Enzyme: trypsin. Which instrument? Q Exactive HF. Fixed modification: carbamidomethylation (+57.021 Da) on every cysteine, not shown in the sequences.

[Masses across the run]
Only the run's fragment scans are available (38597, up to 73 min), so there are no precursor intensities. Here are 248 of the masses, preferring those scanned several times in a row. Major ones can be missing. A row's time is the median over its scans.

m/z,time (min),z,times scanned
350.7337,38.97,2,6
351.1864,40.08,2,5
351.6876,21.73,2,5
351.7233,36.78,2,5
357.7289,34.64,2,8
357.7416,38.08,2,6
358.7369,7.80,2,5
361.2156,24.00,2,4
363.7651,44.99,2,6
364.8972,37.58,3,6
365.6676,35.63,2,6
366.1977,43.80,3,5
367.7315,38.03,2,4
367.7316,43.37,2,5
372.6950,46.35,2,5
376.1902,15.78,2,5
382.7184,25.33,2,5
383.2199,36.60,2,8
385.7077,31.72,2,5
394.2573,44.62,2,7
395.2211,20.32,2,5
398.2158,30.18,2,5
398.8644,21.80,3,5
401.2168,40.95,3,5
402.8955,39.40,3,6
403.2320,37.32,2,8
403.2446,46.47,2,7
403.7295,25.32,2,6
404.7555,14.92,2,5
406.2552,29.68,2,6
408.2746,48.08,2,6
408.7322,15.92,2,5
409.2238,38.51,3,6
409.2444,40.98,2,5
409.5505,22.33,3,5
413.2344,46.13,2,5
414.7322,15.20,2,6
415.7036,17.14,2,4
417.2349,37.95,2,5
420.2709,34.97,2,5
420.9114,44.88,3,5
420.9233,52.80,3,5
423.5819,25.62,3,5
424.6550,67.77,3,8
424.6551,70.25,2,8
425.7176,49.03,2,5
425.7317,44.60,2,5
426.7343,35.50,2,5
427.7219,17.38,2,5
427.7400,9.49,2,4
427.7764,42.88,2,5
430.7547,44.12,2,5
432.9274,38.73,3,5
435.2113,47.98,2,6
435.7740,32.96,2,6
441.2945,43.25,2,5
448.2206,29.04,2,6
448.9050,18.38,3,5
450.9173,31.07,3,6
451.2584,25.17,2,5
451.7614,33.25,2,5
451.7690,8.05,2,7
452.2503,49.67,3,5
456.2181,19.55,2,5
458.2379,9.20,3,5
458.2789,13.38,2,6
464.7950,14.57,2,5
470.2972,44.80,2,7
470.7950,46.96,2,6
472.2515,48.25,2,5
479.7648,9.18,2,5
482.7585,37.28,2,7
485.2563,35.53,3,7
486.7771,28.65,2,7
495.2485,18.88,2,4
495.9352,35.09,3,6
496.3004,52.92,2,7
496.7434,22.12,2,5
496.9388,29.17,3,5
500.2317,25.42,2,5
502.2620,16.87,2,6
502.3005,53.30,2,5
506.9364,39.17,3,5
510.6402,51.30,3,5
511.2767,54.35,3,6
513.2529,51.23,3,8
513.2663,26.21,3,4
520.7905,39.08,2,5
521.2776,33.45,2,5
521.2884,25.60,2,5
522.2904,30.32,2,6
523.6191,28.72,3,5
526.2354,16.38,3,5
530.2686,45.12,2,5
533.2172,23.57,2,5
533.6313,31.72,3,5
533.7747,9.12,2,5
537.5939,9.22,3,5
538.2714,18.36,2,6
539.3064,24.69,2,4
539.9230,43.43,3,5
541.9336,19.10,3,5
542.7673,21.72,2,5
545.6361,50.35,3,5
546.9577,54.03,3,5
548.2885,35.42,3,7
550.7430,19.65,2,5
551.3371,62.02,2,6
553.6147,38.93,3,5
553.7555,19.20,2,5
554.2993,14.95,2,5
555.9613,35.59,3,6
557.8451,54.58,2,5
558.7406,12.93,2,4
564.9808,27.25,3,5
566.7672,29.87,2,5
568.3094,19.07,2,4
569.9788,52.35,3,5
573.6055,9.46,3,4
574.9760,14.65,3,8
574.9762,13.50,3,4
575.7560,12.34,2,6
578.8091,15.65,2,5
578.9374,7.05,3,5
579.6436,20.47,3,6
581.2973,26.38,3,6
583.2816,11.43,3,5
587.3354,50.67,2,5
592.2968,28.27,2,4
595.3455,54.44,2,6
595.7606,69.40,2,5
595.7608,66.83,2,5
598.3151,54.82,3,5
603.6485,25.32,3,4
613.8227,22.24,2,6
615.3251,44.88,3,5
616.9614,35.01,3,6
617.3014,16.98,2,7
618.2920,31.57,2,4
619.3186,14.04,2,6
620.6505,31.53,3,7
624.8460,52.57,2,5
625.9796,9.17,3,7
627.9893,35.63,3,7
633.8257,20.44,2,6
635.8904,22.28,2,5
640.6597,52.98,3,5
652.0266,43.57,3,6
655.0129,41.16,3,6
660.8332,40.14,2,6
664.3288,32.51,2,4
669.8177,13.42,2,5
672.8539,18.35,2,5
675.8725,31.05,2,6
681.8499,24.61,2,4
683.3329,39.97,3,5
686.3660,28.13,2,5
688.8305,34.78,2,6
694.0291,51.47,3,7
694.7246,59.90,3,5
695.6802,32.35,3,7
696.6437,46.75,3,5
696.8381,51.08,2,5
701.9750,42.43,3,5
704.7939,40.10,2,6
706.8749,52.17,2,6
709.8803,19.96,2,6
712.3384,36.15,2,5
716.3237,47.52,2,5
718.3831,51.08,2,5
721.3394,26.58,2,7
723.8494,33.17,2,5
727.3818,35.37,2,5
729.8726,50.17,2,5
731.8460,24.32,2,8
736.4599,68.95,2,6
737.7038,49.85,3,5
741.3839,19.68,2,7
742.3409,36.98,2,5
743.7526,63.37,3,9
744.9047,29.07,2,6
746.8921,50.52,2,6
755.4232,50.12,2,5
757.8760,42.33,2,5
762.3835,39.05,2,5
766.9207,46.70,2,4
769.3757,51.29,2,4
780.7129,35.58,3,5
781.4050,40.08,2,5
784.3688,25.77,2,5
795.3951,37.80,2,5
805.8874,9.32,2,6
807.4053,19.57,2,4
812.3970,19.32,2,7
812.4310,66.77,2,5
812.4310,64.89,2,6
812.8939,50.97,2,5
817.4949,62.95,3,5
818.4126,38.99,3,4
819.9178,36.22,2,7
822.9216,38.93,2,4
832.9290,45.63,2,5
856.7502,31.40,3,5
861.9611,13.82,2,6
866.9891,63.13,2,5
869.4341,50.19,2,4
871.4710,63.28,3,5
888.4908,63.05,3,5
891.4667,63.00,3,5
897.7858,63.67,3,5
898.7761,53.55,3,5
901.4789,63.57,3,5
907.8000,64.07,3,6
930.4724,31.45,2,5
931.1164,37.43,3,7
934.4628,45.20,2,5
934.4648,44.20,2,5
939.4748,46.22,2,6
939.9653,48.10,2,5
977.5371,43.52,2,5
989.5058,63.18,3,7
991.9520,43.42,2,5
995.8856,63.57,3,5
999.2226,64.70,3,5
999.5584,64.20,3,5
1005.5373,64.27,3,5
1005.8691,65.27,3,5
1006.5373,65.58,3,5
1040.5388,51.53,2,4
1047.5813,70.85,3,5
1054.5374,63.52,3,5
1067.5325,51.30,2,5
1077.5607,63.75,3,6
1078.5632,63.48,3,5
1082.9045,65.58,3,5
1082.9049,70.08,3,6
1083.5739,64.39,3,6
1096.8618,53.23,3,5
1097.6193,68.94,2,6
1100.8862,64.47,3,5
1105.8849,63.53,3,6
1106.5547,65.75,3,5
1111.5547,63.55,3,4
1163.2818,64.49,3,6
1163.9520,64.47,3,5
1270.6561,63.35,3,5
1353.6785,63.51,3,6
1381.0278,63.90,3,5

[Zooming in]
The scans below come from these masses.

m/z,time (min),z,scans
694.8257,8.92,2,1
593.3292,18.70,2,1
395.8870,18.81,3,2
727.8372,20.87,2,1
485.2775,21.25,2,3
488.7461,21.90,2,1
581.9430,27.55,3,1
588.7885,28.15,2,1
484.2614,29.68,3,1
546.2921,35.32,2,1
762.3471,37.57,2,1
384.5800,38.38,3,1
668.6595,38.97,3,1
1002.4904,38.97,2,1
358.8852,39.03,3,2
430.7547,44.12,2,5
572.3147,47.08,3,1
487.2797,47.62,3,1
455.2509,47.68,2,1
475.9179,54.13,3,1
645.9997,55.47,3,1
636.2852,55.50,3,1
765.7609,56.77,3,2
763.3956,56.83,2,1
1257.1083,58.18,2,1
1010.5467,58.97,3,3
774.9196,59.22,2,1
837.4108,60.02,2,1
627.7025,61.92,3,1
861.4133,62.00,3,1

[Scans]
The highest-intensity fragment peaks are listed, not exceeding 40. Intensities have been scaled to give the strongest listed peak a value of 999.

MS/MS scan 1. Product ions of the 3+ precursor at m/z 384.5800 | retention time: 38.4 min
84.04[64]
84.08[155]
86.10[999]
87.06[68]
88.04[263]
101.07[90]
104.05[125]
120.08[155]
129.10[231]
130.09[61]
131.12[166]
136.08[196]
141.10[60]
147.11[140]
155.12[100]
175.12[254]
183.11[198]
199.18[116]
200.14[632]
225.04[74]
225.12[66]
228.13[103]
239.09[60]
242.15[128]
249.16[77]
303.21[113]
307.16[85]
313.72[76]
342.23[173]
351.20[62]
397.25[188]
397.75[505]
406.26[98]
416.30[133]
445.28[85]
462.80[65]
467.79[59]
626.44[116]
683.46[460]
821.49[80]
Best match: NLLQGPLLKR [confident]
Assigned peaks:
84.04	imm Q-NH3
84.08	imm K-NH3
86.10	imm L/I
87.06	a_1
101.07	imm Q
175.12	y_1
200.14	a_2
228.13	b_2
242.15	int. LQ
303.21	y_2
313.72	y_5++
342.23	y_6++
397.75	y_7-NH3++
406.26	y_7++
416.30	y_3
462.80	y_8++
626.44	y_5
683.46	y_6

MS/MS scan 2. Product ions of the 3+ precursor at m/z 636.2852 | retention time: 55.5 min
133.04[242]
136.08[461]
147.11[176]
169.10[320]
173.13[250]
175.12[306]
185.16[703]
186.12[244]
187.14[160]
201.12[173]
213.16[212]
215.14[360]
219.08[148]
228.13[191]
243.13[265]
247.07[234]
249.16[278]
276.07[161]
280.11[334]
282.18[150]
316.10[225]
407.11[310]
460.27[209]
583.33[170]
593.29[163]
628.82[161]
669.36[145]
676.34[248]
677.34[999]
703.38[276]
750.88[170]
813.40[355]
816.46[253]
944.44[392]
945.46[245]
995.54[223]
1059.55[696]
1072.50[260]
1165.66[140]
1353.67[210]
Best match: MDCFPALQMHTDWVR [confident]
Assigned peaks:
133.04	imm C(cam)
175.12	y_1
219.08	a_2
247.07	b_2
282.18	int. PAL
407.11	b_3
460.27	y_3
593.29	y_9++
628.82	y_10++
676.34	y_5
677.34	y_11++
750.88	y_12++
813.40	y_6
944.44	y_7
1072.50	y_8
1353.67	y_11

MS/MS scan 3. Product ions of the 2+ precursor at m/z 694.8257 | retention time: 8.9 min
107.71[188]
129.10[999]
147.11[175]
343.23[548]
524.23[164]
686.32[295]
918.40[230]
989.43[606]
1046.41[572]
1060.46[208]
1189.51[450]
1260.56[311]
Best match: no reliable match

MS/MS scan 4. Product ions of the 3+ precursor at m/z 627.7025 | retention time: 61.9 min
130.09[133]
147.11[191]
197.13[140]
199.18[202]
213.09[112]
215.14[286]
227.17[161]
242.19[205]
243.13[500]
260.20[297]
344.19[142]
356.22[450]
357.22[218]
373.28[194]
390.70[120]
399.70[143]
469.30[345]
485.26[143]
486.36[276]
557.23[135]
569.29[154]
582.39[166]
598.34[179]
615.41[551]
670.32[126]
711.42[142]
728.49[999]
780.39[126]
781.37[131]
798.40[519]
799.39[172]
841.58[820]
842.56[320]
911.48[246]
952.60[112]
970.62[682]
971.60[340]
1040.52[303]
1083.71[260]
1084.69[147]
Best match: LKDPDTQLEILELLLK [confident]
Assigned peaks:
130.09	y_1-NH3
147.11	y_1
199.18	int. IL-CO
213.09	int. DP
215.14	int. LE-CO
227.17	int. IL
242.19	b_2
243.13	int. LE
260.20	y_2
356.22	int. LEI
357.22	b_3
373.28	y_3
390.70	b_7-H2O++
399.70	b_7++
469.30	int. LEIL
485.26	int. EILE
486.36	y_4
569.29	b_5
615.41	y_5
728.49	y_6
780.39	b_7-H2O
781.37	b_7-NH3
798.40	b_7
841.58	y_7
911.48	b_8
952.60	y_8-H2O
970.62	y_8
1040.52	b_9
1083.71	y_9

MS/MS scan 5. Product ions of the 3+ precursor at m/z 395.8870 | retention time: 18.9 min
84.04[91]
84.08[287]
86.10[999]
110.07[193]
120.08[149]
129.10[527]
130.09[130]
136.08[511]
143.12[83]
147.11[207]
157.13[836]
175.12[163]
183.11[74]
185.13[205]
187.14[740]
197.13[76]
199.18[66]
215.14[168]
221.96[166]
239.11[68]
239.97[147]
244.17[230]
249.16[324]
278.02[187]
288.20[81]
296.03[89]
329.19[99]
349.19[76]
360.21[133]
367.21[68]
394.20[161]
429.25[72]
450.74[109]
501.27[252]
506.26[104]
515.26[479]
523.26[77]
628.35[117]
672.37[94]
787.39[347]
Best match: ALTIDKDNAPK [confident]
Assigned peaks:
84.08	imm K-NH3
86.10	imm L/I
129.10	y_1-H2O
130.09	y_1-NH3
147.11	y_1
157.13	a_2
185.13	b_2
187.14	int. LT-CO
197.13	int. LT-H2O
215.14	int. LT
244.17	y_2
394.20	y_7++
429.25	y_4
450.74	y_8++
501.27	y_9++
672.37	y_6
787.39	y_7

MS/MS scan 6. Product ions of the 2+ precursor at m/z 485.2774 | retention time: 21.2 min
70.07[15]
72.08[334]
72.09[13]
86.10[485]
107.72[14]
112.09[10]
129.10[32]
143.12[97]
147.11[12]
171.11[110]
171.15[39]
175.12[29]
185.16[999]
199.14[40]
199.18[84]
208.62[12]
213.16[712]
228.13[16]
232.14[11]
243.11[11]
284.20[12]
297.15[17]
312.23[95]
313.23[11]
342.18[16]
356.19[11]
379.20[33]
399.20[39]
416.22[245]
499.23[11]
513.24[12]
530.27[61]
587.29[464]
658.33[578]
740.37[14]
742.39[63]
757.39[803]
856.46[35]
Best match: LVVAGNPSGR [confident]
Assigned peaks:
70.07	imm P
72.08	imm V
86.10	imm L/I
112.09	imm R-NH3
143.12	int. VA-CO
171.11	int. VA
171.15	int. VV-CO
175.12	y_1
185.16	a_2
199.14	int. VV
213.16	b_2
228.13	int. VAG
232.14	y_2
243.11	int. AGN
312.23	b_3
342.18	int. VAGN
379.20	y_8++
399.20	y_4-NH3
416.22	y_4
513.24	y_5-NH3
530.27	y_5
587.29	y_6
658.33	y_7
740.37	y_8-NH3
757.39	y_8
856.46	y_9

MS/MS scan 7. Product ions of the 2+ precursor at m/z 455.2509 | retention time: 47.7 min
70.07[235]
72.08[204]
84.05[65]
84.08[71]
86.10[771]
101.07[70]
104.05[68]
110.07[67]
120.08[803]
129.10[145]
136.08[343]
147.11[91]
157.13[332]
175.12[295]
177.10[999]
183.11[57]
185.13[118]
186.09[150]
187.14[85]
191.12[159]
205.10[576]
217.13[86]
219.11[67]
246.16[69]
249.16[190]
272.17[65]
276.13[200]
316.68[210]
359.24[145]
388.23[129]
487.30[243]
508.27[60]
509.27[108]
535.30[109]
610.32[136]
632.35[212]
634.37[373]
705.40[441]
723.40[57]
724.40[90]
Best match: GFAFQLAR [probable]
Assigned peaks:
84.05	imm Q-NH3
86.10	imm L/I
101.07	imm Q
120.08	imm F
157.13	int. LA-CO
175.12	y_1
177.10	a_2
185.13	int. LA
191.12	int. FA-CO
205.10	b_2
219.11	int. FA
246.16	y_2
276.13	b_3
359.24	y_3
487.30	y_4
634.37	y_5
705.40	y_6

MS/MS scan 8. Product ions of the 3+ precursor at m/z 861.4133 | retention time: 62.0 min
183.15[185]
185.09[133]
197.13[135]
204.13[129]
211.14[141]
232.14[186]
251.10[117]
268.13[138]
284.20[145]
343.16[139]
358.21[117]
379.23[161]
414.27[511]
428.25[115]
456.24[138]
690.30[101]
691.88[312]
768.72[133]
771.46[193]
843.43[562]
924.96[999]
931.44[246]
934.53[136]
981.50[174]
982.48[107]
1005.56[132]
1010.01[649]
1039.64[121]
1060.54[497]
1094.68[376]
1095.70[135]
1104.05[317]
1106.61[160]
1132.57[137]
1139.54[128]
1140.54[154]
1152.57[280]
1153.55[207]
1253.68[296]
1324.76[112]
Best match: YDPSTGIYGMDFFVVLERPGYR [probable]
Assigned peaks:
185.09	int. PS
251.10	a_2
343.16	int. PSTG
456.24	int. PSTGI
691.88	y_11++
768.72	y_20+++
843.43	y_14++
924.96	y_15++
981.50	y_16++
1010.01	y_17++
1060.54	y_18++
1104.05	y_19++
1152.57	y_20++

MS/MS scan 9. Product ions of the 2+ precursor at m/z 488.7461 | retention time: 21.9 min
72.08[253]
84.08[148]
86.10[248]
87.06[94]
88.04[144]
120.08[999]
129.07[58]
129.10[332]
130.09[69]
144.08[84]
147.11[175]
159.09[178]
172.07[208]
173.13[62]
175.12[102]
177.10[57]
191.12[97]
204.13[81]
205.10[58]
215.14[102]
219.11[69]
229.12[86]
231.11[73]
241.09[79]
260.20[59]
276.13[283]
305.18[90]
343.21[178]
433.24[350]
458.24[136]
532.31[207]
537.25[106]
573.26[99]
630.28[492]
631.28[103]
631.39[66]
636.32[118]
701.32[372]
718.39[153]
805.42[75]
Best match: NGSWVGATGK [confident]
Assigned peaks:
72.08	imm V
84.08	imm K-NH3
87.06	a_1
129.10	y_1-H2O
130.09	y_1-NH3
144.08	a_2
147.11	y_1
159.09	imm W
172.07	b_2
204.13	y_2
241.09	b_3-H2O
305.18	y_3
433.24	y_5
532.31	y_6
718.39	y_7
805.42	y_8

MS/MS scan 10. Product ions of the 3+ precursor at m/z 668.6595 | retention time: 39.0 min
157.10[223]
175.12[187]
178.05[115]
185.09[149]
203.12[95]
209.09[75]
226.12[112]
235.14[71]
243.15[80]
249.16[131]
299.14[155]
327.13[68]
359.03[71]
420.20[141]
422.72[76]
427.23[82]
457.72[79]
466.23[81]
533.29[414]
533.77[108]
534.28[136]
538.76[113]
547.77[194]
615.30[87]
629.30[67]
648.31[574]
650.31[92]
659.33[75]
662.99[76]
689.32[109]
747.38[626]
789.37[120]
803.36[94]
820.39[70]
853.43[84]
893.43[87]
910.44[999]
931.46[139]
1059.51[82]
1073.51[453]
Best match: SPNKFDNKYYVDLMNR [confident]
Assigned peaks:
157.10	a_2
175.12	y_1
185.09	b_2
243.15	int. NK
299.14	b_3
327.13	int. YY
420.20	y_3
427.23	b_4
457.72	b_8-NH3++
466.23	b_8++
533.29	y_4
538.76	b_9-H2O++
547.77	b_9++
629.30	b_10++
648.31	y_5
662.99	prec-NH3+++
689.32	b_6
747.38	y_6
789.37	y_12++
803.36	b_7
853.43	y_13++
910.44	y_7
931.46	b_8
1073.51	y_8

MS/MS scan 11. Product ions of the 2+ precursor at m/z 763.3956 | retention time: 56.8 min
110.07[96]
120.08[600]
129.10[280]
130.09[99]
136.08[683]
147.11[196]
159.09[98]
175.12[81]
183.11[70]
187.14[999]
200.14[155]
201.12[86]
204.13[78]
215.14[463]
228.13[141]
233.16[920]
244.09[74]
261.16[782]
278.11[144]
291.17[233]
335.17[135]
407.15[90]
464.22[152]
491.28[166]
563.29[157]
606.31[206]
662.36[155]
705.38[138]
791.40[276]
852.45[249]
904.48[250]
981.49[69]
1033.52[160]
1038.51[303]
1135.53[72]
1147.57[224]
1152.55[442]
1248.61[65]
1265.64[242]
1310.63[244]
Best match: LFINGEFVDSLSGK [confident]
Assigned peaks:
120.08	imm F
129.10	y_1-H2O
130.09	y_1-NH3
147.11	y_1
183.11	int. SL-H2O
200.14	int. IN-CO
201.12	int. SL
204.13	y_2
228.13	int. IN
233.16	a_2
261.16	b_2
291.17	y_3
491.28	y_5
606.31	y_6
705.38	y_7
852.45	y_8
981.49	y_9
1038.51	y_10
1135.53	y_11-NH3
1152.55	y_11
1248.61	y_12-NH3
1265.64	y_12

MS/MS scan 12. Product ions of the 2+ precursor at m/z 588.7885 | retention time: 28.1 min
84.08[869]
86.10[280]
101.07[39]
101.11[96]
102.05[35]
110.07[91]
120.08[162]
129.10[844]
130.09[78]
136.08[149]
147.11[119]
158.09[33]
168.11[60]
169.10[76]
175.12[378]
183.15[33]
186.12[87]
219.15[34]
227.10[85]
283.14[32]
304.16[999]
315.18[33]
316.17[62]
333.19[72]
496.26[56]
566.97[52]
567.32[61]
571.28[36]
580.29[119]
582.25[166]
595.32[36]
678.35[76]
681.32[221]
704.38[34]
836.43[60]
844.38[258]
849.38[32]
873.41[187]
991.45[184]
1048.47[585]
Best match: not identified

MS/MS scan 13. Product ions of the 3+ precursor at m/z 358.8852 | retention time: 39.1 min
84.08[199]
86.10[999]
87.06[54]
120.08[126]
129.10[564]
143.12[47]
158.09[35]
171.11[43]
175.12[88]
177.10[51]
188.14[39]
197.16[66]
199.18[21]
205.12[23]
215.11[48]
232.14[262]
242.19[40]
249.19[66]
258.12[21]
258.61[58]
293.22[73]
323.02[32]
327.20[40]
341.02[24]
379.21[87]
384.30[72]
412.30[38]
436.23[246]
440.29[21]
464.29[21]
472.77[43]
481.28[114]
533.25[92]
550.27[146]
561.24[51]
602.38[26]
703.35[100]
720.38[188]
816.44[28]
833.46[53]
Best match: IKIGINGFGR [probable]
Assigned peaks:
84.08	imm K-NH3
86.10	imm L/I
87.06	imm N
120.08	imm F
143.12	int. IG-CO
158.09	y_1-NH3
171.11	int. IG
175.12	y_1
215.11	y_2-NH3
232.14	y_2
242.19	b_2
379.21	y_3
384.30	a_4
412.30	b_4
436.23	y_4
472.77	y_9-NH3++
481.28	y_9++
533.25	y_5-NH3
550.27	y_5
703.35	y_7-NH3
720.38	y_7
816.44	y_8-NH3
833.46	y_8

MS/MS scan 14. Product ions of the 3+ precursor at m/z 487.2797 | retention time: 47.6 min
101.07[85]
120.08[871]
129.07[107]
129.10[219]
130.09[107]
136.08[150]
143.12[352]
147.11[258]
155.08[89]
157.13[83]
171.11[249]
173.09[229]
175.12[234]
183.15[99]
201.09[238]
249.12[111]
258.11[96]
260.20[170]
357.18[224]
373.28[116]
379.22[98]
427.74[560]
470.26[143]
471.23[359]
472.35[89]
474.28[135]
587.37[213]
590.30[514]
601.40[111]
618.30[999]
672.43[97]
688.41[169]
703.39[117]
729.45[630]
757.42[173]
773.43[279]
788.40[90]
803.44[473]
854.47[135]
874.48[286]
Best match: unassigned

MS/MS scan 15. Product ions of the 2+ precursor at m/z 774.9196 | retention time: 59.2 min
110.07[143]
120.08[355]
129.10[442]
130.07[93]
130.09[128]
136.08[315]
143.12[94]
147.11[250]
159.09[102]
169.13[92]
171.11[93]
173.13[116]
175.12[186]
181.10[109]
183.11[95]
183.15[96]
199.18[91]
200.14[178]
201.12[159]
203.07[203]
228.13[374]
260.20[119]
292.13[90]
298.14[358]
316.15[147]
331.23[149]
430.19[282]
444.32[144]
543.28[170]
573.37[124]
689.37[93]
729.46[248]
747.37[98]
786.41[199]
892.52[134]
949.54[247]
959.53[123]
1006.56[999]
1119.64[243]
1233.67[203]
Best match: DSLNLGGYGVELALK [confident]
Assigned peaks:
129.10	y_1-H2O
130.09	y_1-NH3
136.08	imm Y
143.12	int. LG-CO
147.11	y_1
171.11	int. LG
173.13	int. SL-CO
183.11	int. SL-H2O
200.14	int. LN-CO
201.12	int. SL
203.07	b_2
228.13	int. LN
260.20	y_2
298.14	b_3-H2O
316.15	b_3
331.23	y_3
430.19	b_4
444.32	y_4
543.28	b_5
573.37	y_5
892.52	y_8
949.54	y_9
1006.56	y_10
1119.64	y_11

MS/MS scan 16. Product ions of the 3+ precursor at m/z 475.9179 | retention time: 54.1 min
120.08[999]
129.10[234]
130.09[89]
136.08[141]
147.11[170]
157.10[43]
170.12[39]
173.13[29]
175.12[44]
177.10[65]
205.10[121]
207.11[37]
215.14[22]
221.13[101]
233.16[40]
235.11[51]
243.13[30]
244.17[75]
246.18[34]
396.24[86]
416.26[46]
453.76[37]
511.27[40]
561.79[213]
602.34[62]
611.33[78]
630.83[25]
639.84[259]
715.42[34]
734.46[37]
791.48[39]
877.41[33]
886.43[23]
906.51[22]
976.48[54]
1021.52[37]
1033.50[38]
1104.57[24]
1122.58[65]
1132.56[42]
Best match: FGVTDDLREFVK [confident]
Assigned peaks:
120.08	imm F
129.10	y_1-H2O
130.09	y_1-NH3
147.11	y_1
157.10	int. GV
177.10	a_2
205.10	b_2
246.18	y_2
396.24	y_6++
453.76	y_7++
511.27	y_8++
561.79	y_9++
611.33	y_10++
630.83	y_11-H2O++
639.84	y_11++
791.48	y_6
906.51	y_7
1021.52	y_8
1033.50	b_9
1104.57	y_9-H2O
1122.58	y_9

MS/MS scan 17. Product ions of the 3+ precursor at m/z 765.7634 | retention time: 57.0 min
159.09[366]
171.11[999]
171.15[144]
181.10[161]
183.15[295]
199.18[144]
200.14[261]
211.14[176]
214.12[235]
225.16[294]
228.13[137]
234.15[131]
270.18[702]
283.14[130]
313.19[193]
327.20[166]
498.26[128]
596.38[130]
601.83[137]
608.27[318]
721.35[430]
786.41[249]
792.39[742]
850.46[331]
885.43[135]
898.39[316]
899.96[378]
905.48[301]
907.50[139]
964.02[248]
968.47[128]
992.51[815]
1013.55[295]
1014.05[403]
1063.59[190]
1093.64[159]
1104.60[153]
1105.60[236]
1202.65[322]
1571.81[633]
Best match: no reliable match

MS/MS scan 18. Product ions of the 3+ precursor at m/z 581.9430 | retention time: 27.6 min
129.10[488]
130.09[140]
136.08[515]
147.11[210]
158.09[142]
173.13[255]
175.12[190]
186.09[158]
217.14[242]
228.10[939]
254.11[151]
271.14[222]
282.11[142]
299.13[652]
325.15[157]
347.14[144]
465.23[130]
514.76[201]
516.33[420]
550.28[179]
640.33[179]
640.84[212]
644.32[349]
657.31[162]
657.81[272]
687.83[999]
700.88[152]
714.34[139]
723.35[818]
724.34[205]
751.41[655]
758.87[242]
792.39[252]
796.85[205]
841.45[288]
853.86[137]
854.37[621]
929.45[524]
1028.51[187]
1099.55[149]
Best match: (ac)-ANAASGMAVHDECKLK [confident]
Assigned peaks:
129.10	y_1-H2O
130.09	y_1-NH3
147.11	y_1
158.09	int. NA-CO
186.09	int. NA
228.10	b_2
271.14	a_3
282.11	b_3-NH3
299.13	b_3
347.14	int. ASGM
465.23	y_7++
550.28	y_9++
644.32	y_11++
687.83	y_12++
714.34	y_13-H2O++
723.35	y_13++
758.87	y_14++
792.39	y_6
929.45	y_7
1028.51	y_8
1099.55	y_9

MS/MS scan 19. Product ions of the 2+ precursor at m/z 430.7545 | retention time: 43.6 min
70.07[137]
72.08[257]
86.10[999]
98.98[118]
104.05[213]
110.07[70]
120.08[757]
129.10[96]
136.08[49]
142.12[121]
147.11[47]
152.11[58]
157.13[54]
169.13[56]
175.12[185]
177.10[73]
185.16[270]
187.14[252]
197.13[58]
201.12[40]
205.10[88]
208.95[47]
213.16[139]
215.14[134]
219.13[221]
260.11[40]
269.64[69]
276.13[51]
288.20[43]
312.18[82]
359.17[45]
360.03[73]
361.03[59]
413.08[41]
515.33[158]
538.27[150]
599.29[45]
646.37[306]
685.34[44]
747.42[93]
Best match: LTMNILR [probable]
Assigned peaks:
86.10	imm L/I
104.05	imm M
175.12	y_1
187.14	a_2
197.13	b_2-H2O
215.14	b_2
288.20	y_2
359.17	int. MNI
515.33	y_4
646.37	y_5
747.42	y_6

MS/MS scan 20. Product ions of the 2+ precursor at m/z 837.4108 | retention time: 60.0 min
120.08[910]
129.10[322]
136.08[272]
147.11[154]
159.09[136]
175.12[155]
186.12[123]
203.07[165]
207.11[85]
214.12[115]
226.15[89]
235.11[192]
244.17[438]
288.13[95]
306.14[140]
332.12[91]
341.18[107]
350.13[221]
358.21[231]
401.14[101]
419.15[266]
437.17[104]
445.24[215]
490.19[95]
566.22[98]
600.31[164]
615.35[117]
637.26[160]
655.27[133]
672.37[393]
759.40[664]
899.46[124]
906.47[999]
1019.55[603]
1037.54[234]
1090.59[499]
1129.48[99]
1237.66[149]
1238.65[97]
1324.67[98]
Best match: SDFSFALFSGGLSNPK [confident]
Assigned peaks:
120.08	imm F
129.10	y_1-H2O
147.11	y_1
203.07	b_2
207.11	int. FS-CO
226.15	y_2-H2O
235.11	int. FS
244.17	y_2
288.13	int. SFA-H2O
306.14	int. SFA
332.12	b_3-H2O
341.18	y_3-NH3
350.13	b_3
358.21	y_3
419.15	b_4-H2O
437.17	b_4
445.24	y_4
566.22	b_5-H2O
615.35	y_6
637.26	b_6-H2O
655.27	b_6
672.37	y_7
759.40	y_8
906.47	y_9
1019.55	y_10
1090.59	y_11
1237.66	y_12

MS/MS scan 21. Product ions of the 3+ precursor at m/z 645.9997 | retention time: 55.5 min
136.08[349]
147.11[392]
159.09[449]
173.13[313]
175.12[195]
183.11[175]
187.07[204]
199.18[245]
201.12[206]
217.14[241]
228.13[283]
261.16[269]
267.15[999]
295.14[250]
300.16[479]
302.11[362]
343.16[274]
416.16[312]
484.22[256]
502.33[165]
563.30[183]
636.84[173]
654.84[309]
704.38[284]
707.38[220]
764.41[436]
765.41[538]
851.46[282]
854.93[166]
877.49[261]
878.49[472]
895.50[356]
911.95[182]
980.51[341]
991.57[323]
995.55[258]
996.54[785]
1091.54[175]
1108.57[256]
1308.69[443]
Best match: INDWVSLQESFDKINK [confident]
Assigned peaks:
147.11	y_1
159.09	imm W
228.13	b_2
261.16	y_2
343.16	b_3
416.16	int. NDW
502.33	y_4
654.84	y_11++
704.38	y_12++
851.46	y_7
854.93	y_14++
911.95	y_15++
980.51	y_8
1091.54	y_9-NH3
1108.57	y_9
1308.69	y_11

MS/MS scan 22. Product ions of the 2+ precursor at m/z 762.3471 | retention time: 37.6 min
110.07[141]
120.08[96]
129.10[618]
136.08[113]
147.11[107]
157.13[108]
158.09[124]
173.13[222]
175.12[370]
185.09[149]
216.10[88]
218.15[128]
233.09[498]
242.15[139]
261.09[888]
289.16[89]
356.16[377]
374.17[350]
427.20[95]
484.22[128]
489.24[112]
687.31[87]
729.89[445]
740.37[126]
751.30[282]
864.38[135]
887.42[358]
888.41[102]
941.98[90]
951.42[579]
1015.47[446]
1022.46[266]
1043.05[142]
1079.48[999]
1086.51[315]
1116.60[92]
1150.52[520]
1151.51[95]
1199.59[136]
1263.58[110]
Best match: EMLAGASLM(ox)DEANR [confident]
Assigned peaks:
158.09	y_1-NH3
175.12	y_1
216.10	int. GAS
233.09	a_2
242.15	int. LAG
261.09	b_2
289.16	y_2
356.16	b_3-H2O
374.17	b_3
427.20	b_4-H2O
484.22	b_5-H2O
489.24	y_4
751.30	y_6
864.38	y_7
887.42	y_8-CH4SO
951.42	y_8
1015.47	y_10-CH4SO
1022.46	y_9
1079.48	y_10
1086.51	y_11-CH4SO
1150.52	y_11
1199.59	y_12-CH4SO

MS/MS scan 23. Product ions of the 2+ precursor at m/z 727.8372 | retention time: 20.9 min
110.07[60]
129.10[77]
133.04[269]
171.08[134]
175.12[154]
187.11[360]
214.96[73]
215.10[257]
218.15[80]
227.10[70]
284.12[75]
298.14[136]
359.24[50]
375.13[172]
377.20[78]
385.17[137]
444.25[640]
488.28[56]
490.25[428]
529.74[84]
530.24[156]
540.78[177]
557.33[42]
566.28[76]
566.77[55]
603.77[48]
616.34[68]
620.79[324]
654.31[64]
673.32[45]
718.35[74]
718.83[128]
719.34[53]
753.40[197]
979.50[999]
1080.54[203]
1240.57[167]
Best match: DVCTPEHQELAR [confident]
Assigned peaks:
110.07	imm H
133.04	imm C(cam)
175.12	y_1
187.11	a_2
215.10	b_2
227.10	int. PE
359.24	y_3
375.13	b_3
377.20	y_6++
488.28	y_4
490.25	y_8++
540.78	y_9++
616.34	y_5
620.79	y_10++
718.83	prec-H2O++
753.40	y_6
979.50	y_8
1080.54	y_9
1240.57	y_10

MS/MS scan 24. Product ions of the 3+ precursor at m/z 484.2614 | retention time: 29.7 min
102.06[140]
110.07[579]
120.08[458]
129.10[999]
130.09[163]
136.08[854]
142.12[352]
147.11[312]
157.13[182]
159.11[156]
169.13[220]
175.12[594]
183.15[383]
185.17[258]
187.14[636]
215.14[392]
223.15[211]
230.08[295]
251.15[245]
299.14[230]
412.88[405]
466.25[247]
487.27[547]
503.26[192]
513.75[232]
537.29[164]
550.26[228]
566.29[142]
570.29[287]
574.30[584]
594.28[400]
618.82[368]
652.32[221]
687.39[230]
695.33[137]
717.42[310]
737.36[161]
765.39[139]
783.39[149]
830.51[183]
Best match: LTPLDSHLAGANNK [probable]
Assigned peaks:
110.07	imm H
129.10	y_1-H2O
130.09	y_1-NH3
147.11	y_1
187.14	a_2
215.14	b_2
412.88	y_12+++
503.26	y_5
513.75	y_10++
550.26	int. PLDSH
570.29	y_11++
574.30	y_6
618.82	y_12++
Probable second peptide in the scan: YYCTVIDAPGHR (3+, m/z 484.56): y_1 175.12, y_4 466.25, y_5 537.29, y_6 652.32, y_7 765.39

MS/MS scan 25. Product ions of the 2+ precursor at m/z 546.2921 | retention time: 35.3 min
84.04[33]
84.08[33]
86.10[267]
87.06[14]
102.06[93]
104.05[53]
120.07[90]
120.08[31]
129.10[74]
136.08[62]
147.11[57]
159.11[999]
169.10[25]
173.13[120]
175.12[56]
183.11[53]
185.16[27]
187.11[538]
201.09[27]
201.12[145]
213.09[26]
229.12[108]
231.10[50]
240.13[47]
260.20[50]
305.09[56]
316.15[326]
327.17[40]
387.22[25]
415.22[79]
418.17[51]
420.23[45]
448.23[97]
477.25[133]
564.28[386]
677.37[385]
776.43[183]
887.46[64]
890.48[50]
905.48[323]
Best match: SVEVISGCLK [confident]
Assigned peaks:
84.04	imm E-H2O
84.08	imm K-NH3
86.10	imm L/I
102.06	imm E
129.10	y_1-H2O
147.11	y_1
159.11	a_2
169.10	b_2-H2O
173.13	int. IS-CO
183.11	int. IS-H2O
187.11	b_2
201.12	int. IS
229.12	int. VE
260.20	y_2
305.09	int. SGC
316.15	b_3
387.22	a_4
415.22	b_4
418.17	int. ISGC
420.23	y_3
477.25	y_4
564.28	y_5
677.37	y_6
776.43	y_7
887.46	y_8-H2O
905.48	y_8

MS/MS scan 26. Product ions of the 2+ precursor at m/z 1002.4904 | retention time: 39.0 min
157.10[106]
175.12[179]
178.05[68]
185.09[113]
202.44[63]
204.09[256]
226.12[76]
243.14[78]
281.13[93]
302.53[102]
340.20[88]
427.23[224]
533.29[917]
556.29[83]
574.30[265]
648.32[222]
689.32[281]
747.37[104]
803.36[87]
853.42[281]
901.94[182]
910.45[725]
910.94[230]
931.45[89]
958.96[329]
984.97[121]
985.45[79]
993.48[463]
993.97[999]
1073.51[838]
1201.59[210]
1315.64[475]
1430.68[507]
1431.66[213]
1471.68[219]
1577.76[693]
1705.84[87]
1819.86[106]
Same neutral mass as scan 10, in a different charge state and at about the same time. The peaks in common include scan 10's b_8, y_1, y_4, y_5, y_6, y_7, y_8 and y_13++.
Best match: SPNKFDNKYYVDLMNR [confident]
Assigned peaks:
157.10	a_2
175.12	y_1
185.09	b_2
243.14	int. NK
281.13	b_3-H2O
340.20	int. PNK
427.23	b_4
533.29	y_4
556.29	b_5-H2O
574.30	b_5
648.32	y_5
689.32	b_6
747.37	y_6
803.36	b_7
853.42	y_13++
901.94	y_14-NH3++
910.45	y_7
931.45	b_8
958.96	y_15++
993.48	prec-H2O++
993.97	prec-NH3++
1073.51	y_8
1201.59	y_9
1315.64	y_10
1430.68	y_11
1471.68	b_12
1577.76	y_12
1705.84	y_13
1819.86	y_14

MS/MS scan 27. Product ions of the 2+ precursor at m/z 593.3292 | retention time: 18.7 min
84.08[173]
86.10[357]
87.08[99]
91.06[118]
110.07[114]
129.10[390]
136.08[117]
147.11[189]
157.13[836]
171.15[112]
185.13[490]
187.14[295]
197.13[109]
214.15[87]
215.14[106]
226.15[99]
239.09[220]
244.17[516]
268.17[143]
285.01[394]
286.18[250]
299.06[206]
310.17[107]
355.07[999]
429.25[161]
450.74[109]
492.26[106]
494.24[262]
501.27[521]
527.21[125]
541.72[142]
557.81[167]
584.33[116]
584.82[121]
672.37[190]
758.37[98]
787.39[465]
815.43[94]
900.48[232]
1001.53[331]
Same neutral mass as scan 5, in a different charge state and at about the same time. Shared peaks include scan 5's b_2, y_1, y_2, y_4, y_6, y_7, y_8++ and y_9++.
Best match: ALTIDKDNAPK [confident]
Assigned peaks:
84.08	imm K-NH3
86.10	imm L/I
129.10	y_1-H2O
147.11	y_1
157.13	a_2
185.13	b_2
187.14	int. LT-CO
197.13	int. LT-H2O
215.14	int. LT
226.15	y_2-H2O
244.17	y_2
268.17	b_3-H2O
286.18	b_3
429.25	y_4
450.74	y_8++
492.26	y_9-H2O++
501.27	y_9++
557.81	y_10++
672.37	y_6
787.39	y_7
900.48	y_8
1001.53	y_9

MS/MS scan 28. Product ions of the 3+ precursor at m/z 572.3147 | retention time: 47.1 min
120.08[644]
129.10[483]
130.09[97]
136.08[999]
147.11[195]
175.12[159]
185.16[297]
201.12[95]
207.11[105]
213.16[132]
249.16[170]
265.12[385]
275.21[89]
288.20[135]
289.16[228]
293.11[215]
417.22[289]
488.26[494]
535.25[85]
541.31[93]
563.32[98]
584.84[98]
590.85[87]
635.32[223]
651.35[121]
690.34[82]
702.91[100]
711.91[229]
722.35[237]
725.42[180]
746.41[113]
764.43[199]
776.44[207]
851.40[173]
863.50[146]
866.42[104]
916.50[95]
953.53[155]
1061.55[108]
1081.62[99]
Best match: YEEIVKEVSSYLKK [confident]
Assigned peaks:
129.10	y_1-H2O
130.09	y_1-NH3
136.08	imm Y
147.11	y_1
265.12	a_2
275.21	y_2
293.11	b_2
541.31	y_9++
590.85	y_10++
702.91	y_12-H2O++
711.91	y_12++
725.42	y_6
776.44	y_13++
953.53	y_8
1081.62	y_9
Probable second peptide in the scan: VLVDHSIVESFAQGGR (3+, m/z 571.97): y_1 175.12, b_2 213.16, y_3 289.16, y_4 417.22, y_5 488.26, y_6 635.32, b_6 651.35, y_7 722.35, b_7 764.43, y_8 851.40, b_8 863.50

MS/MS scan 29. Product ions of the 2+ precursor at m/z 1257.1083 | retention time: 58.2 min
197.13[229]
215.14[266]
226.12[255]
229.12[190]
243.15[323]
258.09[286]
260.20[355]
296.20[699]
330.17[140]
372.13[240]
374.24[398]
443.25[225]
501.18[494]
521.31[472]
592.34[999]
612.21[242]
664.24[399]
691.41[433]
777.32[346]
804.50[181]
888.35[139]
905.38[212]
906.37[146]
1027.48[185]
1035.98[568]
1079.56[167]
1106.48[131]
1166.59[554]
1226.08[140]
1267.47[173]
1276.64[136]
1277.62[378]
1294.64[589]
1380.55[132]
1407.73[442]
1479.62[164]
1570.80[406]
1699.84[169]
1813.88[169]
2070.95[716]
Best match: LTVEPCNEYIQSCDIVAFNKI [confident]
Assigned peaks:
197.13	b_2-H2O
215.14	b_2
229.12	int. VE
243.15	int. NK
258.09	int. PC
260.20	y_2
296.20	b_3-H2O
330.17	int. TVE
372.13	int. PCN
374.24	y_3
443.25	b_4
501.18	int. EPCN
521.31	y_4
592.34	y_5
664.24	int. PCNEY
691.41	y_6
777.32	int. PCNEYI
804.50	y_7
1027.48	y_17-NH3++
1035.98	y_17++
1079.56	y_9
1106.48	b_9
1166.59	y_10
1276.64	y_11-H2O
1277.62	y_11-NH3
1294.64	y_11
1407.73	y_12
1570.80	y_13
1699.84	y_14
1813.88	y_15
2070.95	y_17

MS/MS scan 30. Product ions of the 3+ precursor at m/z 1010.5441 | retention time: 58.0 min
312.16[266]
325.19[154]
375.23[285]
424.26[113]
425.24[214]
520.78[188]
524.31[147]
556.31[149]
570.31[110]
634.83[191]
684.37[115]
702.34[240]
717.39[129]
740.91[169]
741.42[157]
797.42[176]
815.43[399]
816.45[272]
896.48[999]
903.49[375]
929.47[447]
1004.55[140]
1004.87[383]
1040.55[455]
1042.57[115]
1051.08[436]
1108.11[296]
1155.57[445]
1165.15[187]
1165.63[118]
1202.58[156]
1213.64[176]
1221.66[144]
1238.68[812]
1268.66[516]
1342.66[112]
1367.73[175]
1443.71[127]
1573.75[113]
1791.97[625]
Best match: LGSDSNKINPLVPVDLVIDHSVQVDVTR [confident]
Assigned peaks:
312.16	int. PVD
325.19	int. INP
375.23	y_3
424.26	int. NPLV
425.24	int. PVDL
520.78	y_9++
524.31	int. PVDLV
570.31	b_11++
634.83	y_11++
684.37	y_12++
702.34	b_7
717.39	y_6
740.91	y_13++
797.42	b_8-H2O
815.43	b_8
896.48	y_16++
903.49	y_8
929.47	b_9
1004.55	prec-H2O+++
1004.87	prec-NH3+++
1040.55	y_9
1042.57	y_19-NH3++
1051.08	y_19++
1108.11	y_20++
1155.57	y_10
1221.66	b_12-NH3
1238.68	b_12
1268.66	y_11
1367.73	y_12
1791.97	y_16

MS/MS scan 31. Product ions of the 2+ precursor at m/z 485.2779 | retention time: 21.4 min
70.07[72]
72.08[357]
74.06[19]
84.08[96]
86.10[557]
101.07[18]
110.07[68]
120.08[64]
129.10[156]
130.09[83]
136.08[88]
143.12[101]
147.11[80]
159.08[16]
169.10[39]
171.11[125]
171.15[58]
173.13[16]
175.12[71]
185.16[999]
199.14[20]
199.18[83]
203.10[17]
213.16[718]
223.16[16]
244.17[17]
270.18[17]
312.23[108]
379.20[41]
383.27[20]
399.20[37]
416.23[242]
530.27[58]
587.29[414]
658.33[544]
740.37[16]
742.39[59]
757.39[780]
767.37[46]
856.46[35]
The same precursor as scan 6 and at about the same time. Recurring here: that scan's y_1, y_4, y_5, y_6, y_7, y_8, y_8++ and y_9.
Best match: LVVAGNPSGR [confident]
Assigned peaks:
70.07	imm P
72.08	imm V
86.10	imm L/I
143.12	int. VA-CO
171.11	int. VA
171.15	int. VV-CO
175.12	y_1
185.16	a_2
199.14	int. VV
213.16	b_2
270.18	int. VVA
312.23	b_3
379.20	y_8++
383.27	b_4
399.20	y_4-NH3
416.23	y_4
530.27	y_5
587.29	y_6
658.33	y_7
740.37	y_8-NH3
757.39	y_8
856.46	y_9

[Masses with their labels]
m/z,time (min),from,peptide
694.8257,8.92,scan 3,not assigned
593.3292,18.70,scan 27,ALTIDKDNAPK
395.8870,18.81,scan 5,ALTIDKDNAPK
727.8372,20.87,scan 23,DVCTPEHQELAR
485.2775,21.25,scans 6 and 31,LVVAGNPSGR
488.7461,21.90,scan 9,NGSWVGATGK
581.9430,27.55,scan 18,(ac)-ANAASGMAVHDECKLK
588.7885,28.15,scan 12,not assigned
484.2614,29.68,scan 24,LTPLDSHLAGANNK
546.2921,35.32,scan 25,SVEVISGCLK
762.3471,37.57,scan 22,EMLAGASLM(ox)DEANR
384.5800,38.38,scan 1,NLLQGPLLKR
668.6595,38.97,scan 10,SPNKFDNKYYVDLMNR
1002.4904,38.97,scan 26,SPNKFDNKYYVDLMNR
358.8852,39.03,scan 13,IKIGINGFGR
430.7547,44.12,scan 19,LTMNILR
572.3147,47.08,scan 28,YEEIVKEVSSYLKK
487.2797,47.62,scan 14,not assigned
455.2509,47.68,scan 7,GFAFQLAR
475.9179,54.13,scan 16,FGVTDDLREFVK
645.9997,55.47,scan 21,INDWVSLQESFDKINK
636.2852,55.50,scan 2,MDCFPALQMHTDWVR
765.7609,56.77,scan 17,not assigned
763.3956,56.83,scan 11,LFINGEFVDSLSGK
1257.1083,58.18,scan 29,LTVEPCNEYIQSCDIVAFNKI
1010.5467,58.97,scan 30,LGSDSNKINPLVPVDLVIDHSVQVDVTR
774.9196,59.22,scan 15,DSLNLGGYGVELALK
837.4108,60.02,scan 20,SDFSFALFSGGLSNPK
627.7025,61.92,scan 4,LKDPDTQLEILELLLK
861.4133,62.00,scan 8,YDPSTGIYGMDFFVVLERPGYR